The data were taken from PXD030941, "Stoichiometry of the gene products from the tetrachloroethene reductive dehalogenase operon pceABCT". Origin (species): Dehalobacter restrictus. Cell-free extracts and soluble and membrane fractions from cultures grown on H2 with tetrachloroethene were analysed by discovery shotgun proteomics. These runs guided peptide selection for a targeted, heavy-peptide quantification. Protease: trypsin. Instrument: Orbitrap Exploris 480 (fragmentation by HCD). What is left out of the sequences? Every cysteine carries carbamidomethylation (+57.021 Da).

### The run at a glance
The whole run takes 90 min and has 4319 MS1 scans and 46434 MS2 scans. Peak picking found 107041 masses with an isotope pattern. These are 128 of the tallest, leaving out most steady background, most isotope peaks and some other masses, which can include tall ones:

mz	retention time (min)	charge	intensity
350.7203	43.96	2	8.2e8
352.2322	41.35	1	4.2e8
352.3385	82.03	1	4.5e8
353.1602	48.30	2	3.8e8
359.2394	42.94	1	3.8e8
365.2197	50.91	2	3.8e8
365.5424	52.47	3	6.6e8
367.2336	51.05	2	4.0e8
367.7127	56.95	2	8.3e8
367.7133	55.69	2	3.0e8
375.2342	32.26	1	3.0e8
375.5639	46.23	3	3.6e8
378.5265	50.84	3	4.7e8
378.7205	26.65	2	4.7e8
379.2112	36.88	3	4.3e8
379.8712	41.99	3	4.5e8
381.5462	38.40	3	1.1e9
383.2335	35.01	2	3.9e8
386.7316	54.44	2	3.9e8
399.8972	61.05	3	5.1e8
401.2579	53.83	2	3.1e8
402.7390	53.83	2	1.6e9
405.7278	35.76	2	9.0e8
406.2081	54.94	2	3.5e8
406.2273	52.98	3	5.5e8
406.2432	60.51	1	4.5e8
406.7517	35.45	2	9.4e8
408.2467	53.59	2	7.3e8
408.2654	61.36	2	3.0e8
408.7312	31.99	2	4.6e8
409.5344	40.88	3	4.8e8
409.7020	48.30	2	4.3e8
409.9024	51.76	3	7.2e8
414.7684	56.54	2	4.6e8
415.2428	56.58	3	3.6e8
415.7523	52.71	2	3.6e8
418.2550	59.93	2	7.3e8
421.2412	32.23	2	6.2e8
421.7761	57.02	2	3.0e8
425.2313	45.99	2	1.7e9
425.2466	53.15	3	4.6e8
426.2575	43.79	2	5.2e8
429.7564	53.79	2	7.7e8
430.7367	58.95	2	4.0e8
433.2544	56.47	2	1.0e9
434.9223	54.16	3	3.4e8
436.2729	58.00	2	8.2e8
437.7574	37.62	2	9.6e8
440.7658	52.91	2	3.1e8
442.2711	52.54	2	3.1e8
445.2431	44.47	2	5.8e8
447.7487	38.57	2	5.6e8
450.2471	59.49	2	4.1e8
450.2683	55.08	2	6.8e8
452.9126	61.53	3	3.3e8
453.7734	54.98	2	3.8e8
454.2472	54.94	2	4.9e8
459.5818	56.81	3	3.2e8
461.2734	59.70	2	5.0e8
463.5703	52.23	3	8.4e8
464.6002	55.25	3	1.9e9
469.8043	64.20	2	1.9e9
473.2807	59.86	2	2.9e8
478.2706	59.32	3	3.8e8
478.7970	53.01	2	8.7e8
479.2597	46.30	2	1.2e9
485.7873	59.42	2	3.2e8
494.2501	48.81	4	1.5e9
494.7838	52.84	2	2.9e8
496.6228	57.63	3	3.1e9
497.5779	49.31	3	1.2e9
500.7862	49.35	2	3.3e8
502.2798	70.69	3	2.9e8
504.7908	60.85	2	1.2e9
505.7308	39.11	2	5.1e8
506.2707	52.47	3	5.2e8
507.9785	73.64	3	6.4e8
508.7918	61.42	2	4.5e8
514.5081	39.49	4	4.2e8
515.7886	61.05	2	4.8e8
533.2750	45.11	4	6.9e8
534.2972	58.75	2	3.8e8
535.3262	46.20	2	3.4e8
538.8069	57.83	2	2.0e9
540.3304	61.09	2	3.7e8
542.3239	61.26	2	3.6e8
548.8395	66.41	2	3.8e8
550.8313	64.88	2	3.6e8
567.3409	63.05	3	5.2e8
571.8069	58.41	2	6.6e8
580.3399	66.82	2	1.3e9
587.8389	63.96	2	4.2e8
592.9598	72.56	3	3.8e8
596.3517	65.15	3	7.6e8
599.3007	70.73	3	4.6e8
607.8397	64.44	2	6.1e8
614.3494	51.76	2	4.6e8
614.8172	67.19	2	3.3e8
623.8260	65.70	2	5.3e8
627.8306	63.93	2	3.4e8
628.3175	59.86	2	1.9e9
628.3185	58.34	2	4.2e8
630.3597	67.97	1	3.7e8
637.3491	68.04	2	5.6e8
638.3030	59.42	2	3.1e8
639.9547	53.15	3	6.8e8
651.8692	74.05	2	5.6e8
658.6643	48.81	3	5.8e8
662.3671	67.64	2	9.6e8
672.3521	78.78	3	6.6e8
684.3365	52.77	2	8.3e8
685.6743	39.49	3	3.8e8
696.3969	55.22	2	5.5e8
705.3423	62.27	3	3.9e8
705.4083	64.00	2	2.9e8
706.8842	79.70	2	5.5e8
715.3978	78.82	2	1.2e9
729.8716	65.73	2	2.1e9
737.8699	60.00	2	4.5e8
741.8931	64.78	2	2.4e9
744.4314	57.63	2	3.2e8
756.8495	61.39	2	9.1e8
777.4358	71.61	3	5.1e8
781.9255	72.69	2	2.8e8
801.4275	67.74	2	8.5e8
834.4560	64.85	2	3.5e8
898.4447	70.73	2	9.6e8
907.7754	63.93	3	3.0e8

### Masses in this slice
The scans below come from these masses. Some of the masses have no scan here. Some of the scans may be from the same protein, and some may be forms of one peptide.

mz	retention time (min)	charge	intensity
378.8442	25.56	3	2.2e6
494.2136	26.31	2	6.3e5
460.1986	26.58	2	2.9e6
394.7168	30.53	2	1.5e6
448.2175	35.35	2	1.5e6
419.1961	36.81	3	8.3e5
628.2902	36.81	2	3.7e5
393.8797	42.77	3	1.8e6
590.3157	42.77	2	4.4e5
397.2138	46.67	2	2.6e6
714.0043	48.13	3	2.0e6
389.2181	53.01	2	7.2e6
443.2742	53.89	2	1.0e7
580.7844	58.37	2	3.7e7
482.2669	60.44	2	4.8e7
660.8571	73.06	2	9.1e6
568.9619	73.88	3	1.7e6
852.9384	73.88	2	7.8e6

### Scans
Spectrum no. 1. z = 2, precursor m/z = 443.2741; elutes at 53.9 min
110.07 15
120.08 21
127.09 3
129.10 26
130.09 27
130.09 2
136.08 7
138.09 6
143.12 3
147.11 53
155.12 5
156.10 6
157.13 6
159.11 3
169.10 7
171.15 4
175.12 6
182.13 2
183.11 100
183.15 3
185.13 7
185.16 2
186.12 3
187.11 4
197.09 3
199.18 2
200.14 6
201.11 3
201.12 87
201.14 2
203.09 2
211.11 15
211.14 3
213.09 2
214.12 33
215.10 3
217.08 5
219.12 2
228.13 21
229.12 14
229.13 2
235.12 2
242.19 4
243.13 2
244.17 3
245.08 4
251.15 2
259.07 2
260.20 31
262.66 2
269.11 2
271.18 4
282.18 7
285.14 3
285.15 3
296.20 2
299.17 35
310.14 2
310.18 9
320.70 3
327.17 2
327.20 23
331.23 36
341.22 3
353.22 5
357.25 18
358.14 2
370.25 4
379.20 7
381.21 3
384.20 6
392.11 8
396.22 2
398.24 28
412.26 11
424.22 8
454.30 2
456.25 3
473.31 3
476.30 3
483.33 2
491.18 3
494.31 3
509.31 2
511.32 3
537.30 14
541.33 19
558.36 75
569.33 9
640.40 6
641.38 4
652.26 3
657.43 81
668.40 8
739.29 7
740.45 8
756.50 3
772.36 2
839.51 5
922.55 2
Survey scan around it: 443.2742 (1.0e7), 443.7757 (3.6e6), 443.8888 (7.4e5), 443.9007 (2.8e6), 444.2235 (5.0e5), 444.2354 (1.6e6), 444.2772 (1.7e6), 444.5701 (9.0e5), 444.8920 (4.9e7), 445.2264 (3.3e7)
What each peak is: 129.10 is y1-H2O; 130.09 is y1-NH3; 147.11 is y1; 157.13 is int LA-CO; 185.13 is int LA; 186.12 is int VN-CO; 200.14 is int NL-CO; 201.12 is a2; 211.11 is b2-H2O; 214.12 is int VN; 228.13 is int NL; 229.12 is b2; 242.19 is y2-H2O; 260.20 is y2; 299.17 is int NLA; 310.18 is b3-H2O; 320.70 is y6-NH3 2+; 327.20 is int VNL; 331.23 is y3; 398.24 is int VNLA; 412.26 is int NLAI; 424.22 is b4-H2O; 537.30 is b5-H2O; 541.33 is y5-NH3; 558.36 is y5; 640.40 is y6-NH3; 657.43 is y6; 756.50 is y7
Possible peptides: {"EVVNLAIK": 0.90}
Apparently also in the isolation window: VDEM(ox)VVFHPLK/3 at m/z 443.90, with 215.10 is b2; 357.25 is y3; 491.18 is b4; 494.31 is y4; 641.38 is y5; 740.45 is y6; 839.51 is y7

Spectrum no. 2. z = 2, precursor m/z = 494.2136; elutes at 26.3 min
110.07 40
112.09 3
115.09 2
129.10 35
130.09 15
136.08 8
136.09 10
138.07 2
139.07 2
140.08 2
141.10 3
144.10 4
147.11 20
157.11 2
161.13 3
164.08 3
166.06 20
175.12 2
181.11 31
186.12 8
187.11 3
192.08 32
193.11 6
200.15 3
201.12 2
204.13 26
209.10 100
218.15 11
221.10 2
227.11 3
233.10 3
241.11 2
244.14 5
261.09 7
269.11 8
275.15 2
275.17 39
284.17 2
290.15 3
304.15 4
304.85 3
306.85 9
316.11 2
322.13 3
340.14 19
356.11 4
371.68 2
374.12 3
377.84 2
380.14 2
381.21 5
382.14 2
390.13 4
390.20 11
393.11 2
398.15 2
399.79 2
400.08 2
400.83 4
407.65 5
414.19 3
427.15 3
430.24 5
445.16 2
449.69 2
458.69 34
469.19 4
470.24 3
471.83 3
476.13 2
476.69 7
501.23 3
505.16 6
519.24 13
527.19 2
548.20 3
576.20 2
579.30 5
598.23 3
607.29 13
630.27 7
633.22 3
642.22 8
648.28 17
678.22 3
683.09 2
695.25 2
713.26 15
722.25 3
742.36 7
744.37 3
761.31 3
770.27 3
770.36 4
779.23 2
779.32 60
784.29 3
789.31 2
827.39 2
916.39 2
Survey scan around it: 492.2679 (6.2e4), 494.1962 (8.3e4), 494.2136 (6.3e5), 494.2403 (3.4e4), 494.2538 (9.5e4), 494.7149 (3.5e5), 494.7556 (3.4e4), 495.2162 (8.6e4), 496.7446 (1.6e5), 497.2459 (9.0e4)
What each peak is: 110.07 is immonium H; 129.10 is y1-H2O; 130.09 is y1-NH3; 147.11 is y1; 181.11 is a2; 186.12 is y2-H2O; 187.11 is y2-NH3; 204.13 is y2; 209.10 is b2; 233.10 is int ME-CO; 241.11 is int HM-CO; 261.09 is int ME; 269.11 is int HM; 275.17 is y3; 316.11 is int EDA; 322.13 is b3-H2O; 340.14 is b3; 356.11 is int EED-H2O; 374.12 is int EED; 380.14 is int HME-H2O; 390.13 is int MEE; 390.20 is y4; 398.15 is int HME; 445.16 is int EEDA; 449.69 is y8-H2O 2+; 458.69 is y8 2+; 469.19 is b4; 501.23 is y5-H2O; 505.16 is int MEED; 519.24 is y5; 527.19 is int HMEE; 598.23 is b5; 630.27 is y6-H2O; 648.28 is y6; 695.25 is b6-H2O; 713.26 is b6; 761.31 is y7-H2O; 779.32 is y7; 784.29 is b7; 916.39 is y8
Possible peptides: {"AHMEEDAGK": 0.99}

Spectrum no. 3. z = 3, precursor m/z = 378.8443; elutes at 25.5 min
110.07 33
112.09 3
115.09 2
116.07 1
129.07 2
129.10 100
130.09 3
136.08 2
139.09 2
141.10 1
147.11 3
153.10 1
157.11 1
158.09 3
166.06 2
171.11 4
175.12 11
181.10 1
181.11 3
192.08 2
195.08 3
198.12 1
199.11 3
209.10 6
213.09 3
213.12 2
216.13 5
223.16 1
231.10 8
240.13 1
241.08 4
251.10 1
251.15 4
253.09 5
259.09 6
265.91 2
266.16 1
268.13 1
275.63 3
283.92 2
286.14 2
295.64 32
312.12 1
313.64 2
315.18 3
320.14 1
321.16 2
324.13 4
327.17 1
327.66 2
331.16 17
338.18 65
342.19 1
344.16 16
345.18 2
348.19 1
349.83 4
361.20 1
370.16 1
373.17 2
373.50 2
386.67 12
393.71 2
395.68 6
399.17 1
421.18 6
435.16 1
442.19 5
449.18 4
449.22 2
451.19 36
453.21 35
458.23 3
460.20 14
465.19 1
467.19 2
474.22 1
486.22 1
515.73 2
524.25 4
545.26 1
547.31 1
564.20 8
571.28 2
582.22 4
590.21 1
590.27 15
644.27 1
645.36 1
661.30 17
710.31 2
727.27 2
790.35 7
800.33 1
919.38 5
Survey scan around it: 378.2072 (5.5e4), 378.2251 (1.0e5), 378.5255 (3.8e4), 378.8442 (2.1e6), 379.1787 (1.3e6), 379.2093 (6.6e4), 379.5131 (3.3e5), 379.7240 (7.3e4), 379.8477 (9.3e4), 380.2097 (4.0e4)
What each peak is: 110.07 is immonium H; 112.09 is immonium R-NH3; 136.08 is immonium Y; 157.11 is y1-H2O; 158.09 is y1-NH3; 175.12 is y1; 181.11 is int AH-CO; 198.12 is b2-H2O; 199.11 is b2-NH3; 209.10 is int AH; 216.13 is b2; 231.10 is int EE-CO; 241.08 is int EE-H2O; 253.09 is int HD; 259.09 is int EE; 295.64 is y4 2+; 321.16 is y2-NH3; 324.13 is int AHD; 327.17 is b3-H2O; 331.16 is y5 2+; 338.18 is y2; 345.18 is b3; 349.83 is y8 3+; 386.67 is y6-H2O 2+; 395.68 is y6 2+; 399.17 is b7 2+; 451.19 is y7-H2O 2+; 453.21 is y3; 458.23 is int KEEA; 460.20 is y7 2+; 467.19 is int EEAH; 474.22 is b4; 515.73 is y8-NH3 2+; 524.25 is y8 2+; 545.26 is b5; 590.27 is y4; 644.27 is y5-NH3; 661.30 is y5; 790.35 is y6; 919.38 is y7
Possible peptides: {"SKEEAHDYR": 0.99}

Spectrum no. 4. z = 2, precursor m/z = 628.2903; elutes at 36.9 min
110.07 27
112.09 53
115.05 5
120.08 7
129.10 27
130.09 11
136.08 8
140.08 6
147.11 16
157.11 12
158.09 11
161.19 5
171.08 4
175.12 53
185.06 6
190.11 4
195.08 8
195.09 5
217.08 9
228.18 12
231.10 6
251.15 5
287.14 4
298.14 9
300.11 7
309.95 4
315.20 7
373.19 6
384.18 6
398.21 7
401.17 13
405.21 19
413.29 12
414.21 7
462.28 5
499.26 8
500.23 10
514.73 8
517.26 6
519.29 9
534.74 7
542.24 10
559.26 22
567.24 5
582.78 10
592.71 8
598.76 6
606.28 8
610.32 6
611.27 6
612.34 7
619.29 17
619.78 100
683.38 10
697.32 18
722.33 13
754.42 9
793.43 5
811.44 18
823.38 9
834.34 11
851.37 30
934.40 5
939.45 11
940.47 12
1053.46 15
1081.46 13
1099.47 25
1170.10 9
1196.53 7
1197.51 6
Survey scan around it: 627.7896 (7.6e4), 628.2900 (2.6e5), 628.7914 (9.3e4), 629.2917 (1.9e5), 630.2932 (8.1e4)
What each peak is: 112.09 is immonium R-NH3; 136.08 is immonium Y; 157.11 is y1-H2O; 158.09 is y1-NH3; 175.12 is y1; 231.10 is int ET; 287.14 is y2-NH3; 300.11 is b2-NH3; 405.21 is y3; 542.24 is b4-NH3; 559.26 is b4; 619.78 is precursor-NH3 2+; 697.32 is y5; 722.33 is b5; 823.38 is a6; 834.34 is b6-NH3; 851.37 is b6; 934.40 is b7-H2O; 939.45 is y7; 1053.46 is a8; 1081.46 is b8; 1099.47 is y8
Possible peptides: {"RCLEYETER": 0.99}

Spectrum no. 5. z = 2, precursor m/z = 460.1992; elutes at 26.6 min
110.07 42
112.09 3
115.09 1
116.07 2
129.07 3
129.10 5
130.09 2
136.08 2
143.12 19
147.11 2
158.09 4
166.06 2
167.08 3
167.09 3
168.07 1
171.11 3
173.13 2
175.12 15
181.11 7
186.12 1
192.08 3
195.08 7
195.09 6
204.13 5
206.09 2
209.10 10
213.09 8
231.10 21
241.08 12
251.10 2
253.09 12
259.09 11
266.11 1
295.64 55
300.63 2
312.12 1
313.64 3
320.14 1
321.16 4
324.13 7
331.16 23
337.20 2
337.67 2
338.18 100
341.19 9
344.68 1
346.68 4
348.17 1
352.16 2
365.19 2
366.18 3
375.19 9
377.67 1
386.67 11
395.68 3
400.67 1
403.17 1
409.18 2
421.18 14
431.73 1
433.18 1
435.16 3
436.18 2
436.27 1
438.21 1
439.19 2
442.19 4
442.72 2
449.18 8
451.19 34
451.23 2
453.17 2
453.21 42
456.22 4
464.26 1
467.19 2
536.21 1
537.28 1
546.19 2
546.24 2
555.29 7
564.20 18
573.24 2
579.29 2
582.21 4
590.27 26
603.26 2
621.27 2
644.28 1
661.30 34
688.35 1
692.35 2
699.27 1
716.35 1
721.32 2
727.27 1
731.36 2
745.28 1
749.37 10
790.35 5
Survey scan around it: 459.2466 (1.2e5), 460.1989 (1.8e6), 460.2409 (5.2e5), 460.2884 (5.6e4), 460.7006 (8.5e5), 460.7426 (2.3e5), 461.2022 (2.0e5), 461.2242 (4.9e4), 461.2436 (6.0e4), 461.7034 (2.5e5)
Compared with scan 3, the neutral mass is about 215.13 Da lighter. Recurring here: scan 3's y2, y3, y4, y4 2+, y5, y5 2+, y6 and y6 2+. Shifted by that mass: that scan's b4 to 259.09 (b2 here).
What each peak is: 110.07 is immonium H; 112.09 is immonium R-NH3; 136.08 is immonium Y; 158.09 is y1-NH3; 175.12 is y1; 181.11 is int AH-CO; 209.10 is int AH; 231.10 is a2; 241.08 is b2-H2O; 253.09 is int HD; 259.09 is b2; 295.64 is y4 2+; 312.12 is b3-H2O; 321.16 is y2-NH3; 324.13 is int AHD; 331.16 is y5 2+; 338.18 is y2; 386.67 is y6-H2O 2+; 395.68 is y6 2+; 436.18 is y3-NH3; 439.19 is a4; 449.18 is b4-H2O; 451.19 is precursor-H2O 2+; 453.17 is int EAHD; 453.21 is y3; 467.19 is b4; 564.20 is b5-H2O; 573.24 is y4-NH3; 582.21 is b5; 590.27 is y4; 644.28 is y5-NH3; 661.30 is y5; 727.27 is b6-H2O; 745.28 is b6; 790.35 is y6
Possible peptides: {"EEAHDYR": 0.99}

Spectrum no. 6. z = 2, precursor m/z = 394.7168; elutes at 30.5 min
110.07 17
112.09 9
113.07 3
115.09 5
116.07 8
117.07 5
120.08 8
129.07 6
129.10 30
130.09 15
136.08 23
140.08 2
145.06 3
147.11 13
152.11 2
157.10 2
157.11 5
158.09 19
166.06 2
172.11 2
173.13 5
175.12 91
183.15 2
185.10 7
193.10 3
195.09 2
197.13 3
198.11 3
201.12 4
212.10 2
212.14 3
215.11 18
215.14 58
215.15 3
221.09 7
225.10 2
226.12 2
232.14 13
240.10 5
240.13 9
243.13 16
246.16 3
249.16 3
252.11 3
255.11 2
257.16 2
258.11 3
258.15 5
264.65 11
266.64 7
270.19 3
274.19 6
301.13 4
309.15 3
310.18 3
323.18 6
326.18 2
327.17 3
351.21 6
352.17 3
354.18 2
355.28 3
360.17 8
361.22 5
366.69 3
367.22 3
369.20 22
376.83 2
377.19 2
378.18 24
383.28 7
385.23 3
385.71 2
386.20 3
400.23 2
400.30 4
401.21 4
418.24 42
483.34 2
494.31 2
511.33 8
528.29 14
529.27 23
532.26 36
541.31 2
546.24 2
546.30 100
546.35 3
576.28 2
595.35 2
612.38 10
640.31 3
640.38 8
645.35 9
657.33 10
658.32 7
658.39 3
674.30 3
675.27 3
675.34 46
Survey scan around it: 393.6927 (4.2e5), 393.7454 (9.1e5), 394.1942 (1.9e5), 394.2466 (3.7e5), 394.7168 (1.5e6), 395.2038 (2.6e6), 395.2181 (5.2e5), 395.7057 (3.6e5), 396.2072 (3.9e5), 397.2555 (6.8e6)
What each peak is: 112.09 is immonium R-NH3; 117.07 is int GS-CO; 145.06 is int GS; 157.11 is y1-H2O; 158.09 is y1-NH3; 175.12 is y1; 215.14 is a2; 240.10 is int EQ-H2O; 243.13 is b2; 257.16 is y2-NH3; 258.11 is int EQ; 264.65 is y5-H2O 2+; 274.19 is y2; 361.22 is y3; 386.20 is precursor-NH3 2+; 400.23 is y4-H2O; 401.21 is y4-NH3; 418.24 is y4; 528.29 is y5-H2O; 529.27 is y5-NH3; 546.30 is y5; 657.33 is y6-H2O; 658.32 is y6-NH3; 675.34 is y6
Possible peptides: {"LEQGSVR": 0.99}

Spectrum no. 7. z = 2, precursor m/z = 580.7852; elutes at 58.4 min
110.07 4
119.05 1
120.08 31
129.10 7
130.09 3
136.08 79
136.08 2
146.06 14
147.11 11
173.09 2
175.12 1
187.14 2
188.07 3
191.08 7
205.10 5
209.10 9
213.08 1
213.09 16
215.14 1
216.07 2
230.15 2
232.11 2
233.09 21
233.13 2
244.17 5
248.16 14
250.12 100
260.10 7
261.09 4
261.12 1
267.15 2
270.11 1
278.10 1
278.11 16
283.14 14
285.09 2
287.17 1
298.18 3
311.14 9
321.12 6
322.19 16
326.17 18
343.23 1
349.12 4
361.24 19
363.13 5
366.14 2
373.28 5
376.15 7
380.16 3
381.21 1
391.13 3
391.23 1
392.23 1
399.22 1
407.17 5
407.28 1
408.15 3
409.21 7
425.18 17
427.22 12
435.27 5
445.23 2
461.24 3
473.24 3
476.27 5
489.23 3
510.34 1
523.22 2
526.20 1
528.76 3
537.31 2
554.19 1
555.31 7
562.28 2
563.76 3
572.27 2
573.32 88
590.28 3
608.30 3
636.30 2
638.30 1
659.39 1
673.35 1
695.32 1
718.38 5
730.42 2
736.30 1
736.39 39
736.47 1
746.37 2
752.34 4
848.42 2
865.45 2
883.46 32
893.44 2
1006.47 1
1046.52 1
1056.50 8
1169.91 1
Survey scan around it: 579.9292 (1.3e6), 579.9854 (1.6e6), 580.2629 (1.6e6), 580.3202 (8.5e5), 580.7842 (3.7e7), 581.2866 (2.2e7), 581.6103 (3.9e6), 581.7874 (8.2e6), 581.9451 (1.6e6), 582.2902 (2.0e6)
What each peak is: 120.08 is immonium F; 129.10 is y1-H2O; 130.09 is y1-NH3; 136.08 is immonium Y; 147.11 is y1; 187.14 is int LT-CO; 213.09 is int PD; 215.14 is int LT; 230.15 is y2-H2O; 233.13 is int YP-CO; 248.16 is y2; 250.12 is a2; 260.10 is b2-H2O; 261.09 is b2-NH3; 261.12 is int YP; 278.11 is b2; 283.14 is int YF-CO; 287.17 is y5 2+; 311.14 is int YF; 326.17 is int PDL; 343.23 is y3-H2O; 361.24 is y3; 376.15 is int YPD; 407.17 is b3-H2O; 408.15 is b3-NH3; 425.18 is b3; 427.22 is int PDLT; 476.27 is y4; 489.23 is int YPDL; 523.22 is int FYPD; 555.31 is y5-H2O; 572.27 is precursor-NH3 2+; 573.32 is y5; 718.38 is y6-H2O; 736.39 is y6; 865.45 is y7-H2O; 883.46 is y7; 1046.52 is y8
Possible peptides: {"NYFYPDLTK": 0.99}
Apparently also in the isolation window: FFLHAGPGYGGSCFPK/3 at m/z 581.28, with 244.17 is y2; 391.23 is y3; 638.30 is y5; 673.35 is b6; 695.32 is y6; 752.34 is y7

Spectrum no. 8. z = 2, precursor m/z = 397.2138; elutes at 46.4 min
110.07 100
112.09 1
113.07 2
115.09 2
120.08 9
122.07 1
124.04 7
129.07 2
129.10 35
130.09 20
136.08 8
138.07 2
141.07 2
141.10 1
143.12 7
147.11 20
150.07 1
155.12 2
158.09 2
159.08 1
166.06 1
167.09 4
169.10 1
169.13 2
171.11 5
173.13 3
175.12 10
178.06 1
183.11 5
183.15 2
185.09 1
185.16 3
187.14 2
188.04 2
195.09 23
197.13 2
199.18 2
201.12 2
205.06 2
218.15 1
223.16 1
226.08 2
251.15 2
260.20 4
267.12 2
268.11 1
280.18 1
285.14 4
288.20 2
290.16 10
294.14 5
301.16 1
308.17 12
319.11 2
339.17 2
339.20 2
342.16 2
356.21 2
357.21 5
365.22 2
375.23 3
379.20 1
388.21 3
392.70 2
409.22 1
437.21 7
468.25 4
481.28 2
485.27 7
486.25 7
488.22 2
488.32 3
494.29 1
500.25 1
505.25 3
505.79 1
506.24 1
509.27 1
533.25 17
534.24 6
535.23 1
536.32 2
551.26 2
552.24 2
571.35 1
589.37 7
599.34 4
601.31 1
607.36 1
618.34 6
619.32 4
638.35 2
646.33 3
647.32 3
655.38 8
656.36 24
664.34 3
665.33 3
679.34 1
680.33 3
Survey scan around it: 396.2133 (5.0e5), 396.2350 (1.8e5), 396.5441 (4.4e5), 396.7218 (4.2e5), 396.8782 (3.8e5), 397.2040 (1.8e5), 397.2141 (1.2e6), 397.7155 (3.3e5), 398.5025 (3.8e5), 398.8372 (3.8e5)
What each peak is: 112.09 is immonium R-NH3; 141.07 is b2-CH4SO; 158.09 is y1-NH3; 175.12 is y1; 205.06 is b2; 288.20 is y2; 365.22 is precursor-CH4SO 2+; 375.23 is y3; 388.21 is precursor-H2O 2+; 488.32 is y4; 571.35 is y5-H2O; 589.37 is y5; 601.31 is b6-H2O
Possible peptides: {"GM(ox)TLSLR": 0.90}

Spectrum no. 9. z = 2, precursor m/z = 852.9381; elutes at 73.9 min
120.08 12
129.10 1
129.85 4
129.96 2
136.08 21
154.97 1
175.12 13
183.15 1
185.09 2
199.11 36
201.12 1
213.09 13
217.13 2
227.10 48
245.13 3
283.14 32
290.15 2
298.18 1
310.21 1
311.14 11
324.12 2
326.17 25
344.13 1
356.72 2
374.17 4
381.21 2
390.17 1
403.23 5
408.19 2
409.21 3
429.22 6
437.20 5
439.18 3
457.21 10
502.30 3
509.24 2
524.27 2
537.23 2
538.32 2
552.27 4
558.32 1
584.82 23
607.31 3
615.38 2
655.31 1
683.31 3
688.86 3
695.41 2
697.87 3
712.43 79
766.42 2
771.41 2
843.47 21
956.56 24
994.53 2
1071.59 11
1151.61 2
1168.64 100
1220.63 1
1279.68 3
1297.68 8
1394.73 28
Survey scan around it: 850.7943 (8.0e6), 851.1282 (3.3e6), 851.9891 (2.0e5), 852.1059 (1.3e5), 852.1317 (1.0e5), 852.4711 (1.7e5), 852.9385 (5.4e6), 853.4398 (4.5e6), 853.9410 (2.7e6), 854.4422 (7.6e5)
What each peak is: 120.08 is immonium F; 136.08 is immonium Y; 175.12 is y1; 185.09 is int PD-CO; 199.11 is int PE-CO; 213.09 is int PD; 217.13 is int FP-CO; 227.10 is int PE; 245.13 is int FP; 283.14 is a2; 290.15 is y2; 310.21 is int PLV; 311.14 is b2; 326.17 is int PDL; 374.17 is int FPE; 403.23 is y3; 408.19 is b3; 439.18 is int PEPD; 457.21 is int PDLM; 502.30 is y4; 509.24 is a4; 537.23 is b4; 538.32 is int PLVID; 552.27 is int PEPDL; 584.82 is y10 2+; 615.38 is y5; 683.31 is int PEPDLM; 688.86 is y12-H2O 2+; 695.41 is y6-NH3; 697.87 is y12 2+; 712.43 is y6; 771.41 is y13 2+; 843.47 is y7; 956.56 is y8; 1071.59 is y9; 1151.61 is y10-NH3; 1168.64 is y10; 1279.68 is y11-H2O; 1297.68 is y11; 1394.73 is y12
Possible peptides: {"YFPEPDLMPLVIDR": 0.99}

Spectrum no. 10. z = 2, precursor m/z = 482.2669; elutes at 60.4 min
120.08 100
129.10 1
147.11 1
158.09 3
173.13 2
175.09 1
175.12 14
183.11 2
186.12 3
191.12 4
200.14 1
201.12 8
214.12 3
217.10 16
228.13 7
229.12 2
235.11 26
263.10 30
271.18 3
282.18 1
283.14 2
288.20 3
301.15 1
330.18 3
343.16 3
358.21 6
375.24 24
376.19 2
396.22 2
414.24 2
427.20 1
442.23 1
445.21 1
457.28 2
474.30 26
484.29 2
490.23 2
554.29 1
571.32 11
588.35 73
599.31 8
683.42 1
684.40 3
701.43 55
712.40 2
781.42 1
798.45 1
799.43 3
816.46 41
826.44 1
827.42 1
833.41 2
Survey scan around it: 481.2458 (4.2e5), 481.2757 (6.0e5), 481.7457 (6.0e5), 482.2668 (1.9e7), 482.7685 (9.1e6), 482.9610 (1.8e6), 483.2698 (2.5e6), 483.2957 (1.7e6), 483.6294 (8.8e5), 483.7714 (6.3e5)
What each peak is: 120.08 is immonium F; 158.09 is y1-NH3; 173.13 is int SL-CO; 175.12 is y1; 183.11 is int SL-H2O; 186.12 is int NV-CO; 200.14 is int IN-CO; 201.12 is int SL; 214.12 is int NV; 228.13 is int IN; 229.12 is int DI; 235.11 is a2; 263.10 is b2; 271.18 is y2-NH3; 283.14 is int NVS-H2O; 288.20 is y2; 301.15 is int NVS; 343.16 is int DIN; 358.21 is y3-NH3; 375.24 is y3; 376.19 is b3; 414.24 is int INVS; 442.23 is int DINV; 457.28 is y4-NH3; 474.30 is y4; 490.23 is b4; 571.32 is y5-NH3; 588.35 is y5; 683.42 is y6-H2O; 684.40 is y6-NH3; 701.43 is y6; 798.45 is y7-H2O; 799.43 is y7-NH3; 816.46 is y7
Possible peptides: {"FDINVSLR": 0.99}

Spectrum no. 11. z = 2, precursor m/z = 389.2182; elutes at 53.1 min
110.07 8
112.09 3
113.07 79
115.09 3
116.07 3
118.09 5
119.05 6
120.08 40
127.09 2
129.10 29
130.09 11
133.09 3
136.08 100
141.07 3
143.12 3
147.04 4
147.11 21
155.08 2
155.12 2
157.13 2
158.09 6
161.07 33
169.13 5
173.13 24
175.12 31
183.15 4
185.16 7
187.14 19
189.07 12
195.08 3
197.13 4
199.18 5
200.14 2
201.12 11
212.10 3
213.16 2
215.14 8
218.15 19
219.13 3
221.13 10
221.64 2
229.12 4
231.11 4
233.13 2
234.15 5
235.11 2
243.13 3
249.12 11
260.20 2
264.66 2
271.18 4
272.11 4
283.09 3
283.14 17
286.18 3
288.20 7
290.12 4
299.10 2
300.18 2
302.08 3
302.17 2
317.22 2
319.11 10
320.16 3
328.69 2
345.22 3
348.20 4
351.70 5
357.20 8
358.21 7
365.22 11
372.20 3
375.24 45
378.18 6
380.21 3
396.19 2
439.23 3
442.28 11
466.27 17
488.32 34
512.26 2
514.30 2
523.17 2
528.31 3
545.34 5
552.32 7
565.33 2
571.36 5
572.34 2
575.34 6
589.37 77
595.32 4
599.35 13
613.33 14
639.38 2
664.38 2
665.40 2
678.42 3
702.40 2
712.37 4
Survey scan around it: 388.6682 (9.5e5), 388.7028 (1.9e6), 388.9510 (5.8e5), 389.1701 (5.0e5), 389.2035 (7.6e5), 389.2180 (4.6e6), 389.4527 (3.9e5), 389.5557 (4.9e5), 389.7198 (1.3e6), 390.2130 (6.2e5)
Compared with scan 8, this peptide measures about 15.99 Da lighter. Shared peaks include scan 8's y1, y2, y3, y4 and y5. Moved by the same mass: scan 8's b2 to 189.07.
What each peak is: 112.09 is immonium R-NH3; 158.09 is y1-NH3; 161.07 is a2; 175.12 is y1; 189.07 is b2; 271.18 is y2-NH3; 272.11 is b3-H2O; 286.18 is y5-H2O 2+; 288.20 is y2; 290.12 is b3; 302.17 is int TLS; 351.70 is y6-H2O 2+; 358.21 is y3-NH3; 375.24 is y3; 380.21 is precursor-H2O 2+; 488.32 is y4; 571.36 is y5-H2O; 572.34 is y5-NH3; 589.37 is y5; 702.40 is y6-H2O
Possible peptides: {"GMTLSLR": 0.99}

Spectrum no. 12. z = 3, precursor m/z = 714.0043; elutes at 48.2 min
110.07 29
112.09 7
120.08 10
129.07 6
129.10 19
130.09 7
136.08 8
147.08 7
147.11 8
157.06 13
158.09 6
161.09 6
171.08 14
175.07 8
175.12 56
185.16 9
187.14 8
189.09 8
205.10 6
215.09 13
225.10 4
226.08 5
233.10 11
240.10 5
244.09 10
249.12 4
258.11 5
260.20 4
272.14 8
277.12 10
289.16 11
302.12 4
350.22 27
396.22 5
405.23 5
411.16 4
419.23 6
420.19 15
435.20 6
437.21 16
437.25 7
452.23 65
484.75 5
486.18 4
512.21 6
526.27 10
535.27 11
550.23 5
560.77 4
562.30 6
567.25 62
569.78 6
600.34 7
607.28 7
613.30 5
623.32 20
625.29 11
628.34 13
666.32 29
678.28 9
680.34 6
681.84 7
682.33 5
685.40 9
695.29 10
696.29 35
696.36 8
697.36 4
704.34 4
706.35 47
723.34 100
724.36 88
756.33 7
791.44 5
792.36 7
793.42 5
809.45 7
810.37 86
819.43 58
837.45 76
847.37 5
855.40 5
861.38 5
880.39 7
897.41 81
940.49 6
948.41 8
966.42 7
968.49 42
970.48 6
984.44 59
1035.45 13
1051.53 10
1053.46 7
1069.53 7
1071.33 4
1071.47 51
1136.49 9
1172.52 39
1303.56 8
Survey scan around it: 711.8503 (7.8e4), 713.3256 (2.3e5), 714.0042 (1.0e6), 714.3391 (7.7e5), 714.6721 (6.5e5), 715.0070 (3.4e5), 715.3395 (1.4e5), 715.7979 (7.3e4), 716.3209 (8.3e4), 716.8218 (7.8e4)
What each peak is: 110.07 is immonium H; 112.09 is immonium R-NH3; 136.08 is immonium Y; 147.08 is int SS-CO; 157.06 is int SS-H2O; 158.09 is y1-NH3; 161.09 is int TS-CO; 171.08 is int TS-H2O; 175.07 is int SS; 175.12 is y1; 185.16 is a2; 189.09 is int TS; 205.10 is int MT-CO; 215.09 is int MT-H2O; 225.10 is int HS; 233.10 is int MT; 272.14 is y2-NH3; 289.16 is y2; 350.22 is b3; 411.16 is int HSGE; 419.23 is b8 2+; 435.20 is y3-NH3; 437.25 is b4; 452.23 is y3; 484.75 is b9 2+; 526.27 is b10-H2O 2+; 535.27 is b10 2+; 550.23 is y4-NH3; 567.25 is y4; 569.78 is b11-H2O 2+; 613.30 is b12-H2O 2+; 623.32 is b6; 666.32 is y5; 696.36 is a7; 706.35 is b7-H2O; 723.34 is y6; 724.36 is b7; 792.36 is y7-H2O; 809.45 is a8; 810.37 is y7; 819.43 is b8-H2O; 837.45 is b8; 897.41 is y8; 940.49 is a9; 966.42 is y9-H2O; 968.49 is b9; 984.44 is y9; 1051.53 is b10-H2O; 1053.46 is y10-H2O; 1069.53 is b10; 1071.47 is y10; 1172.52 is y11; 1303.56 is y12
Possible peptides: {"LVHSGETIMTSSSSGVDYNR": 0.99}

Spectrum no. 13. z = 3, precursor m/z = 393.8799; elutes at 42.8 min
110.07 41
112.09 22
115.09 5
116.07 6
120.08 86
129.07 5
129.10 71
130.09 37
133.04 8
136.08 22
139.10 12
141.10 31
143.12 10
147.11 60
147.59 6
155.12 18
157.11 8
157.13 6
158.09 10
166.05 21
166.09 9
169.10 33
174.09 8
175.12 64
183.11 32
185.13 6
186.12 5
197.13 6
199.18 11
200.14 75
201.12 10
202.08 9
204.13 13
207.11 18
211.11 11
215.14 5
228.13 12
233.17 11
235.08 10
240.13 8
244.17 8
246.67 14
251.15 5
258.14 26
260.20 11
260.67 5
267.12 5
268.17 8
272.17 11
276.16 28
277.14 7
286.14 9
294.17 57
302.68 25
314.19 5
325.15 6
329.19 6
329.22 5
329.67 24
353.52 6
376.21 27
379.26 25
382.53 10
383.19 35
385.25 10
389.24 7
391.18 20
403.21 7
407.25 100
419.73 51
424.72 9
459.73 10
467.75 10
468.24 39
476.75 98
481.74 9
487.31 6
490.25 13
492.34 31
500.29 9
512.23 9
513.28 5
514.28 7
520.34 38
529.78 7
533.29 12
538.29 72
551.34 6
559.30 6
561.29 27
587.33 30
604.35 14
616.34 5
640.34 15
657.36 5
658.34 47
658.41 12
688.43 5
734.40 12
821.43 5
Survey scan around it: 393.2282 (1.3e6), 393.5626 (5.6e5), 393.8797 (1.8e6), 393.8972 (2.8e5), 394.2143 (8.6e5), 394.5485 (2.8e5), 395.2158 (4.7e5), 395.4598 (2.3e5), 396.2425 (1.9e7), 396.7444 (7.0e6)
What each peak is: 112.09 is immonium R-NH3; 120.08 is immonium F; 157.11 is y1-H2O; 158.09 is y1-NH3; 175.12 is y1; 200.14 is a2; 211.11 is b2-NH3; 228.13 is b2; 294.17 is y5-NH3 2+; 302.68 is y5 2+; 314.19 is y2-NH3; 325.15 is b3-NH3; 376.21 is y6 2+; 419.73 is y7 2+; 467.75 is y8-H2O 2+; 468.24 is y8-NH3 2+; 476.75 is y8 2+; 500.29 is y4-NH3; 533.29 is y9 2+; 587.33 is y5-NH3; 604.35 is y5; 734.40 is y6-NH3; 821.43 is y7-NH3
Possible peptides: {"NLNSFSSVRR": 0.99}

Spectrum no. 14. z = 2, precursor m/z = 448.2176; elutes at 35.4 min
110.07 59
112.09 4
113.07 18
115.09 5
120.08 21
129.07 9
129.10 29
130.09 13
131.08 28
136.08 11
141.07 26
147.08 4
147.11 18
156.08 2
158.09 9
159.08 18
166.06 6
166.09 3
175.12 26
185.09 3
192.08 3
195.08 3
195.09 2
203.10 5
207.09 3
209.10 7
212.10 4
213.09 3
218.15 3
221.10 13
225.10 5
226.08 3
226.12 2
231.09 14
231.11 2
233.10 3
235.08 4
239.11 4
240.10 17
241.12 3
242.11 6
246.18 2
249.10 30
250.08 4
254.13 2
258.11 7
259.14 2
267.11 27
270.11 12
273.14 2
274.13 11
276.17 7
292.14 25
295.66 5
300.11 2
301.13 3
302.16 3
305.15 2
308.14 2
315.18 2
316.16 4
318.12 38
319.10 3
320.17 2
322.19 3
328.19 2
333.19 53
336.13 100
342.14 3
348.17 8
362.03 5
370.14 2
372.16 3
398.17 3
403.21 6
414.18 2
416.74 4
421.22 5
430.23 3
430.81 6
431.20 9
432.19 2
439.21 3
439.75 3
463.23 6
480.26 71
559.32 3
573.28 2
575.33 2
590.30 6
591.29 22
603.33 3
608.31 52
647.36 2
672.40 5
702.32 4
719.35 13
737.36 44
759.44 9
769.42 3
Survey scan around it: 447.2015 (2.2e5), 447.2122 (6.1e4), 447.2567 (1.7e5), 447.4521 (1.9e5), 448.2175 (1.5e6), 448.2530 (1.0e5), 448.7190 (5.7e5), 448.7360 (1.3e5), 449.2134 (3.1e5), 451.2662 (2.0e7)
What each peak is: 112.09 is immonium R-NH3; 120.08 is immonium F; 131.08 is a2; 141.07 is b2-H2O; 158.09 is y1-NH3; 159.08 is b2; 175.12 is y1; 259.14 is y2-NH3; 270.11 is b3-H2O; 276.17 is y2; 295.66 is y5-H2O 2+; 315.18 is y3-H2O; 316.16 is y3-NH3; 333.19 is y3; 398.17 is b4-H2O; 439.21 is precursor-H2O 2+; 463.23 is y4-NH3; 480.26 is y4; 590.30 is y5-H2O; 591.29 is y5-NH3; 608.31 is y5; 719.35 is y6-H2O; 737.36 is y6
Possible peptides: {"GTEQFGTR": 0.99}

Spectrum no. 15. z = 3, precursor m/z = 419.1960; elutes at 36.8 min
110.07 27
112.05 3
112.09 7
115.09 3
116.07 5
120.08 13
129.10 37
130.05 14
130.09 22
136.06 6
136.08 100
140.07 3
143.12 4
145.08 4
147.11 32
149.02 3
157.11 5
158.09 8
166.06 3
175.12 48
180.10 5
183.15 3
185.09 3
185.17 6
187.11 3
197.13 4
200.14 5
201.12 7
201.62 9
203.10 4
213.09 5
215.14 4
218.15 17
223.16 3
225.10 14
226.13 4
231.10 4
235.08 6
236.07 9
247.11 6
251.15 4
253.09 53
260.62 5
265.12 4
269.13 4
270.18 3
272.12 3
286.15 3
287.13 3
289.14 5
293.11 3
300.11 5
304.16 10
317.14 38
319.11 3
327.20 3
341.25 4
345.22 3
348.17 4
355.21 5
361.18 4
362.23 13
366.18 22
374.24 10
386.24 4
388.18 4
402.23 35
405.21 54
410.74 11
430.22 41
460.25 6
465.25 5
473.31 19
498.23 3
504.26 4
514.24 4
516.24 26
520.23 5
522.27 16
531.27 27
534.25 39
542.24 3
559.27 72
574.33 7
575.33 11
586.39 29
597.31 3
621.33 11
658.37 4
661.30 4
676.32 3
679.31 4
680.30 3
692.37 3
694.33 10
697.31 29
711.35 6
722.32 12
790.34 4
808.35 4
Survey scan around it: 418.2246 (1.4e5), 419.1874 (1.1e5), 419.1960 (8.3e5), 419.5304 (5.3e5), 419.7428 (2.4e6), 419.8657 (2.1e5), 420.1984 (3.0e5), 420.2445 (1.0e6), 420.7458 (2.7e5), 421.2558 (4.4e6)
The same neutral mass as scan 4, at another charge and at about the same time. Recurring here: that scan's b4, b5, y1, y3 and y5.
What each peak is: 112.09 is immonium R-NH3; 136.08 is immonium Y; 157.11 is y1-H2O; 158.09 is y1-NH3; 175.12 is y1; 203.10 is int ET-CO; 213.09 is int ET-H2O; 231.10 is int ET; 265.12 is int EY-CO; 286.15 is y2-H2O; 287.13 is y2-NH3; 289.14 is a2; 293.11 is int EY; 300.11 is b2-NH3; 304.16 is y2; 317.14 is b2; 388.18 is y3-NH3; 402.23 is a3; 405.21 is y3; 430.22 is b3; 516.24 is y4-H2O; 531.27 is a4; 534.25 is y4; 542.24 is b4-NH3; 559.27 is b4; 679.31 is y5-H2O; 694.33 is a5; 697.31 is y5; 722.32 is b5; 808.35 is y6-H2O
Possible peptides: {"RCLEYETER": 0.99}

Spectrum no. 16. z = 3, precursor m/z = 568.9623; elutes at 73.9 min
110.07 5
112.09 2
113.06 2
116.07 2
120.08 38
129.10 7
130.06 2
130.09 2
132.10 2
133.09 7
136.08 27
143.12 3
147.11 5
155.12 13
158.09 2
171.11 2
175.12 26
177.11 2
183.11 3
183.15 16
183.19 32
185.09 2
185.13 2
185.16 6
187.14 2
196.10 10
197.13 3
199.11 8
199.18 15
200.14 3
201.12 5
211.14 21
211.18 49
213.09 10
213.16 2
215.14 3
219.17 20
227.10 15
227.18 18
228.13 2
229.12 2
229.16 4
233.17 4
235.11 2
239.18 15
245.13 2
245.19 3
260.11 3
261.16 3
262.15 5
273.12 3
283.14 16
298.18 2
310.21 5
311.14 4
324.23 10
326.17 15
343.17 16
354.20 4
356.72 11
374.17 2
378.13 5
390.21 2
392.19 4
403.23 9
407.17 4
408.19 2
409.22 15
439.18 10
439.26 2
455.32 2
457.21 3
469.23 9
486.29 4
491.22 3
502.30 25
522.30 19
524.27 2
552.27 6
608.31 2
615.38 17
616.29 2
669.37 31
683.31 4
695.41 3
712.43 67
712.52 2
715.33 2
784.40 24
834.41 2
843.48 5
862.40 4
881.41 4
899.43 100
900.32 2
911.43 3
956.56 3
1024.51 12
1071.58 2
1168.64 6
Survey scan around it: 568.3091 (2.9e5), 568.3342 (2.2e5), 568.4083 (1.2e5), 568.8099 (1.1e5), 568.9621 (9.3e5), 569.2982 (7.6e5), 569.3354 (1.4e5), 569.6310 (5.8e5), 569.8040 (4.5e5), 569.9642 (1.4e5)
Same neutral mass as scan 9, at another charge and at about the same time. Shared peaks include that scan's y3, y4, y5, y6, y7, y8, y9 and y10.
What each peak is: 112.09 is immonium R-NH3; 120.08 is immonium F; 136.08 is immonium Y; 158.09 is y1-NH3; 175.12 is y1; 273.12 is y2-NH3; 283.14 is a2; 310.21 is int PLV; 311.14 is b2; 326.17 is int PDL; 356.72 is y6 2+; 374.17 is int FPE; 403.23 is y3; 408.19 is b3; 439.18 is int PEPD; 457.21 is int PDLM; 502.30 is y4; 552.27 is int PEPDL; 615.38 is y5; 683.31 is int PEPDLM; 695.41 is y6-NH3; 712.43 is y6; 834.41 is a7; 843.48 is y7; 862.40 is b7; 956.56 is y8; 1071.58 is y9; 1168.64 is y10
Possible peptides: {"YFPEPDLMPLVIDR": 0.99}

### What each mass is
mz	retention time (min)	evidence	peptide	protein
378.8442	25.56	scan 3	SKEEAHDYR	gatB
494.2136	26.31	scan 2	AHMEEDAGK	gatB
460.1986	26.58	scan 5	EEAHDYR	gatB
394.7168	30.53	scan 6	LEQGSVR	gatB
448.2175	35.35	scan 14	GTEQFGTR	gatB
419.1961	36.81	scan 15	RCLEYETER	gatB
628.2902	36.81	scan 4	RCLEYETER	gatB
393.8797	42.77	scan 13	NLNSFSSVRR	gatB
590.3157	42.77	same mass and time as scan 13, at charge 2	NLNSFSSVRR	gatB
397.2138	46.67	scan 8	GM(ox)TLSLR	gatB
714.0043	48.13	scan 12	LVHSGETIMTSSSSGVDYNR	gatB
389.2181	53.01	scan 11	GMTLSLR	gatB
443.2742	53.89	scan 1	EVVNLAIK	gatB
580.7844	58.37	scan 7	NYFYPDLTK	gatB
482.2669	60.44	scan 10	FDINVSLR	gatB
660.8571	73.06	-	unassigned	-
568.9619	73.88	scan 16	YFPEPDLMPLVIDR	gatB
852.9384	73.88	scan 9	YFPEPDLMPLVIDR	gatB

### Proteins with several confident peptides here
- Scans 1, 2, 3, 4, 5, 6, 7, 8, 9, 10, 11, 12, 13, 14, 15 and 16: 13 peptides of Aspartyl/glutamyl-tRNA(Asn/Gln) amidotransferase subunit B (gatB, A0A857DJY0). These scans cover residues 58-65, 84-92, 125-153, 194-208, 211-218, 223-240 and 263-292 of its 483 residues.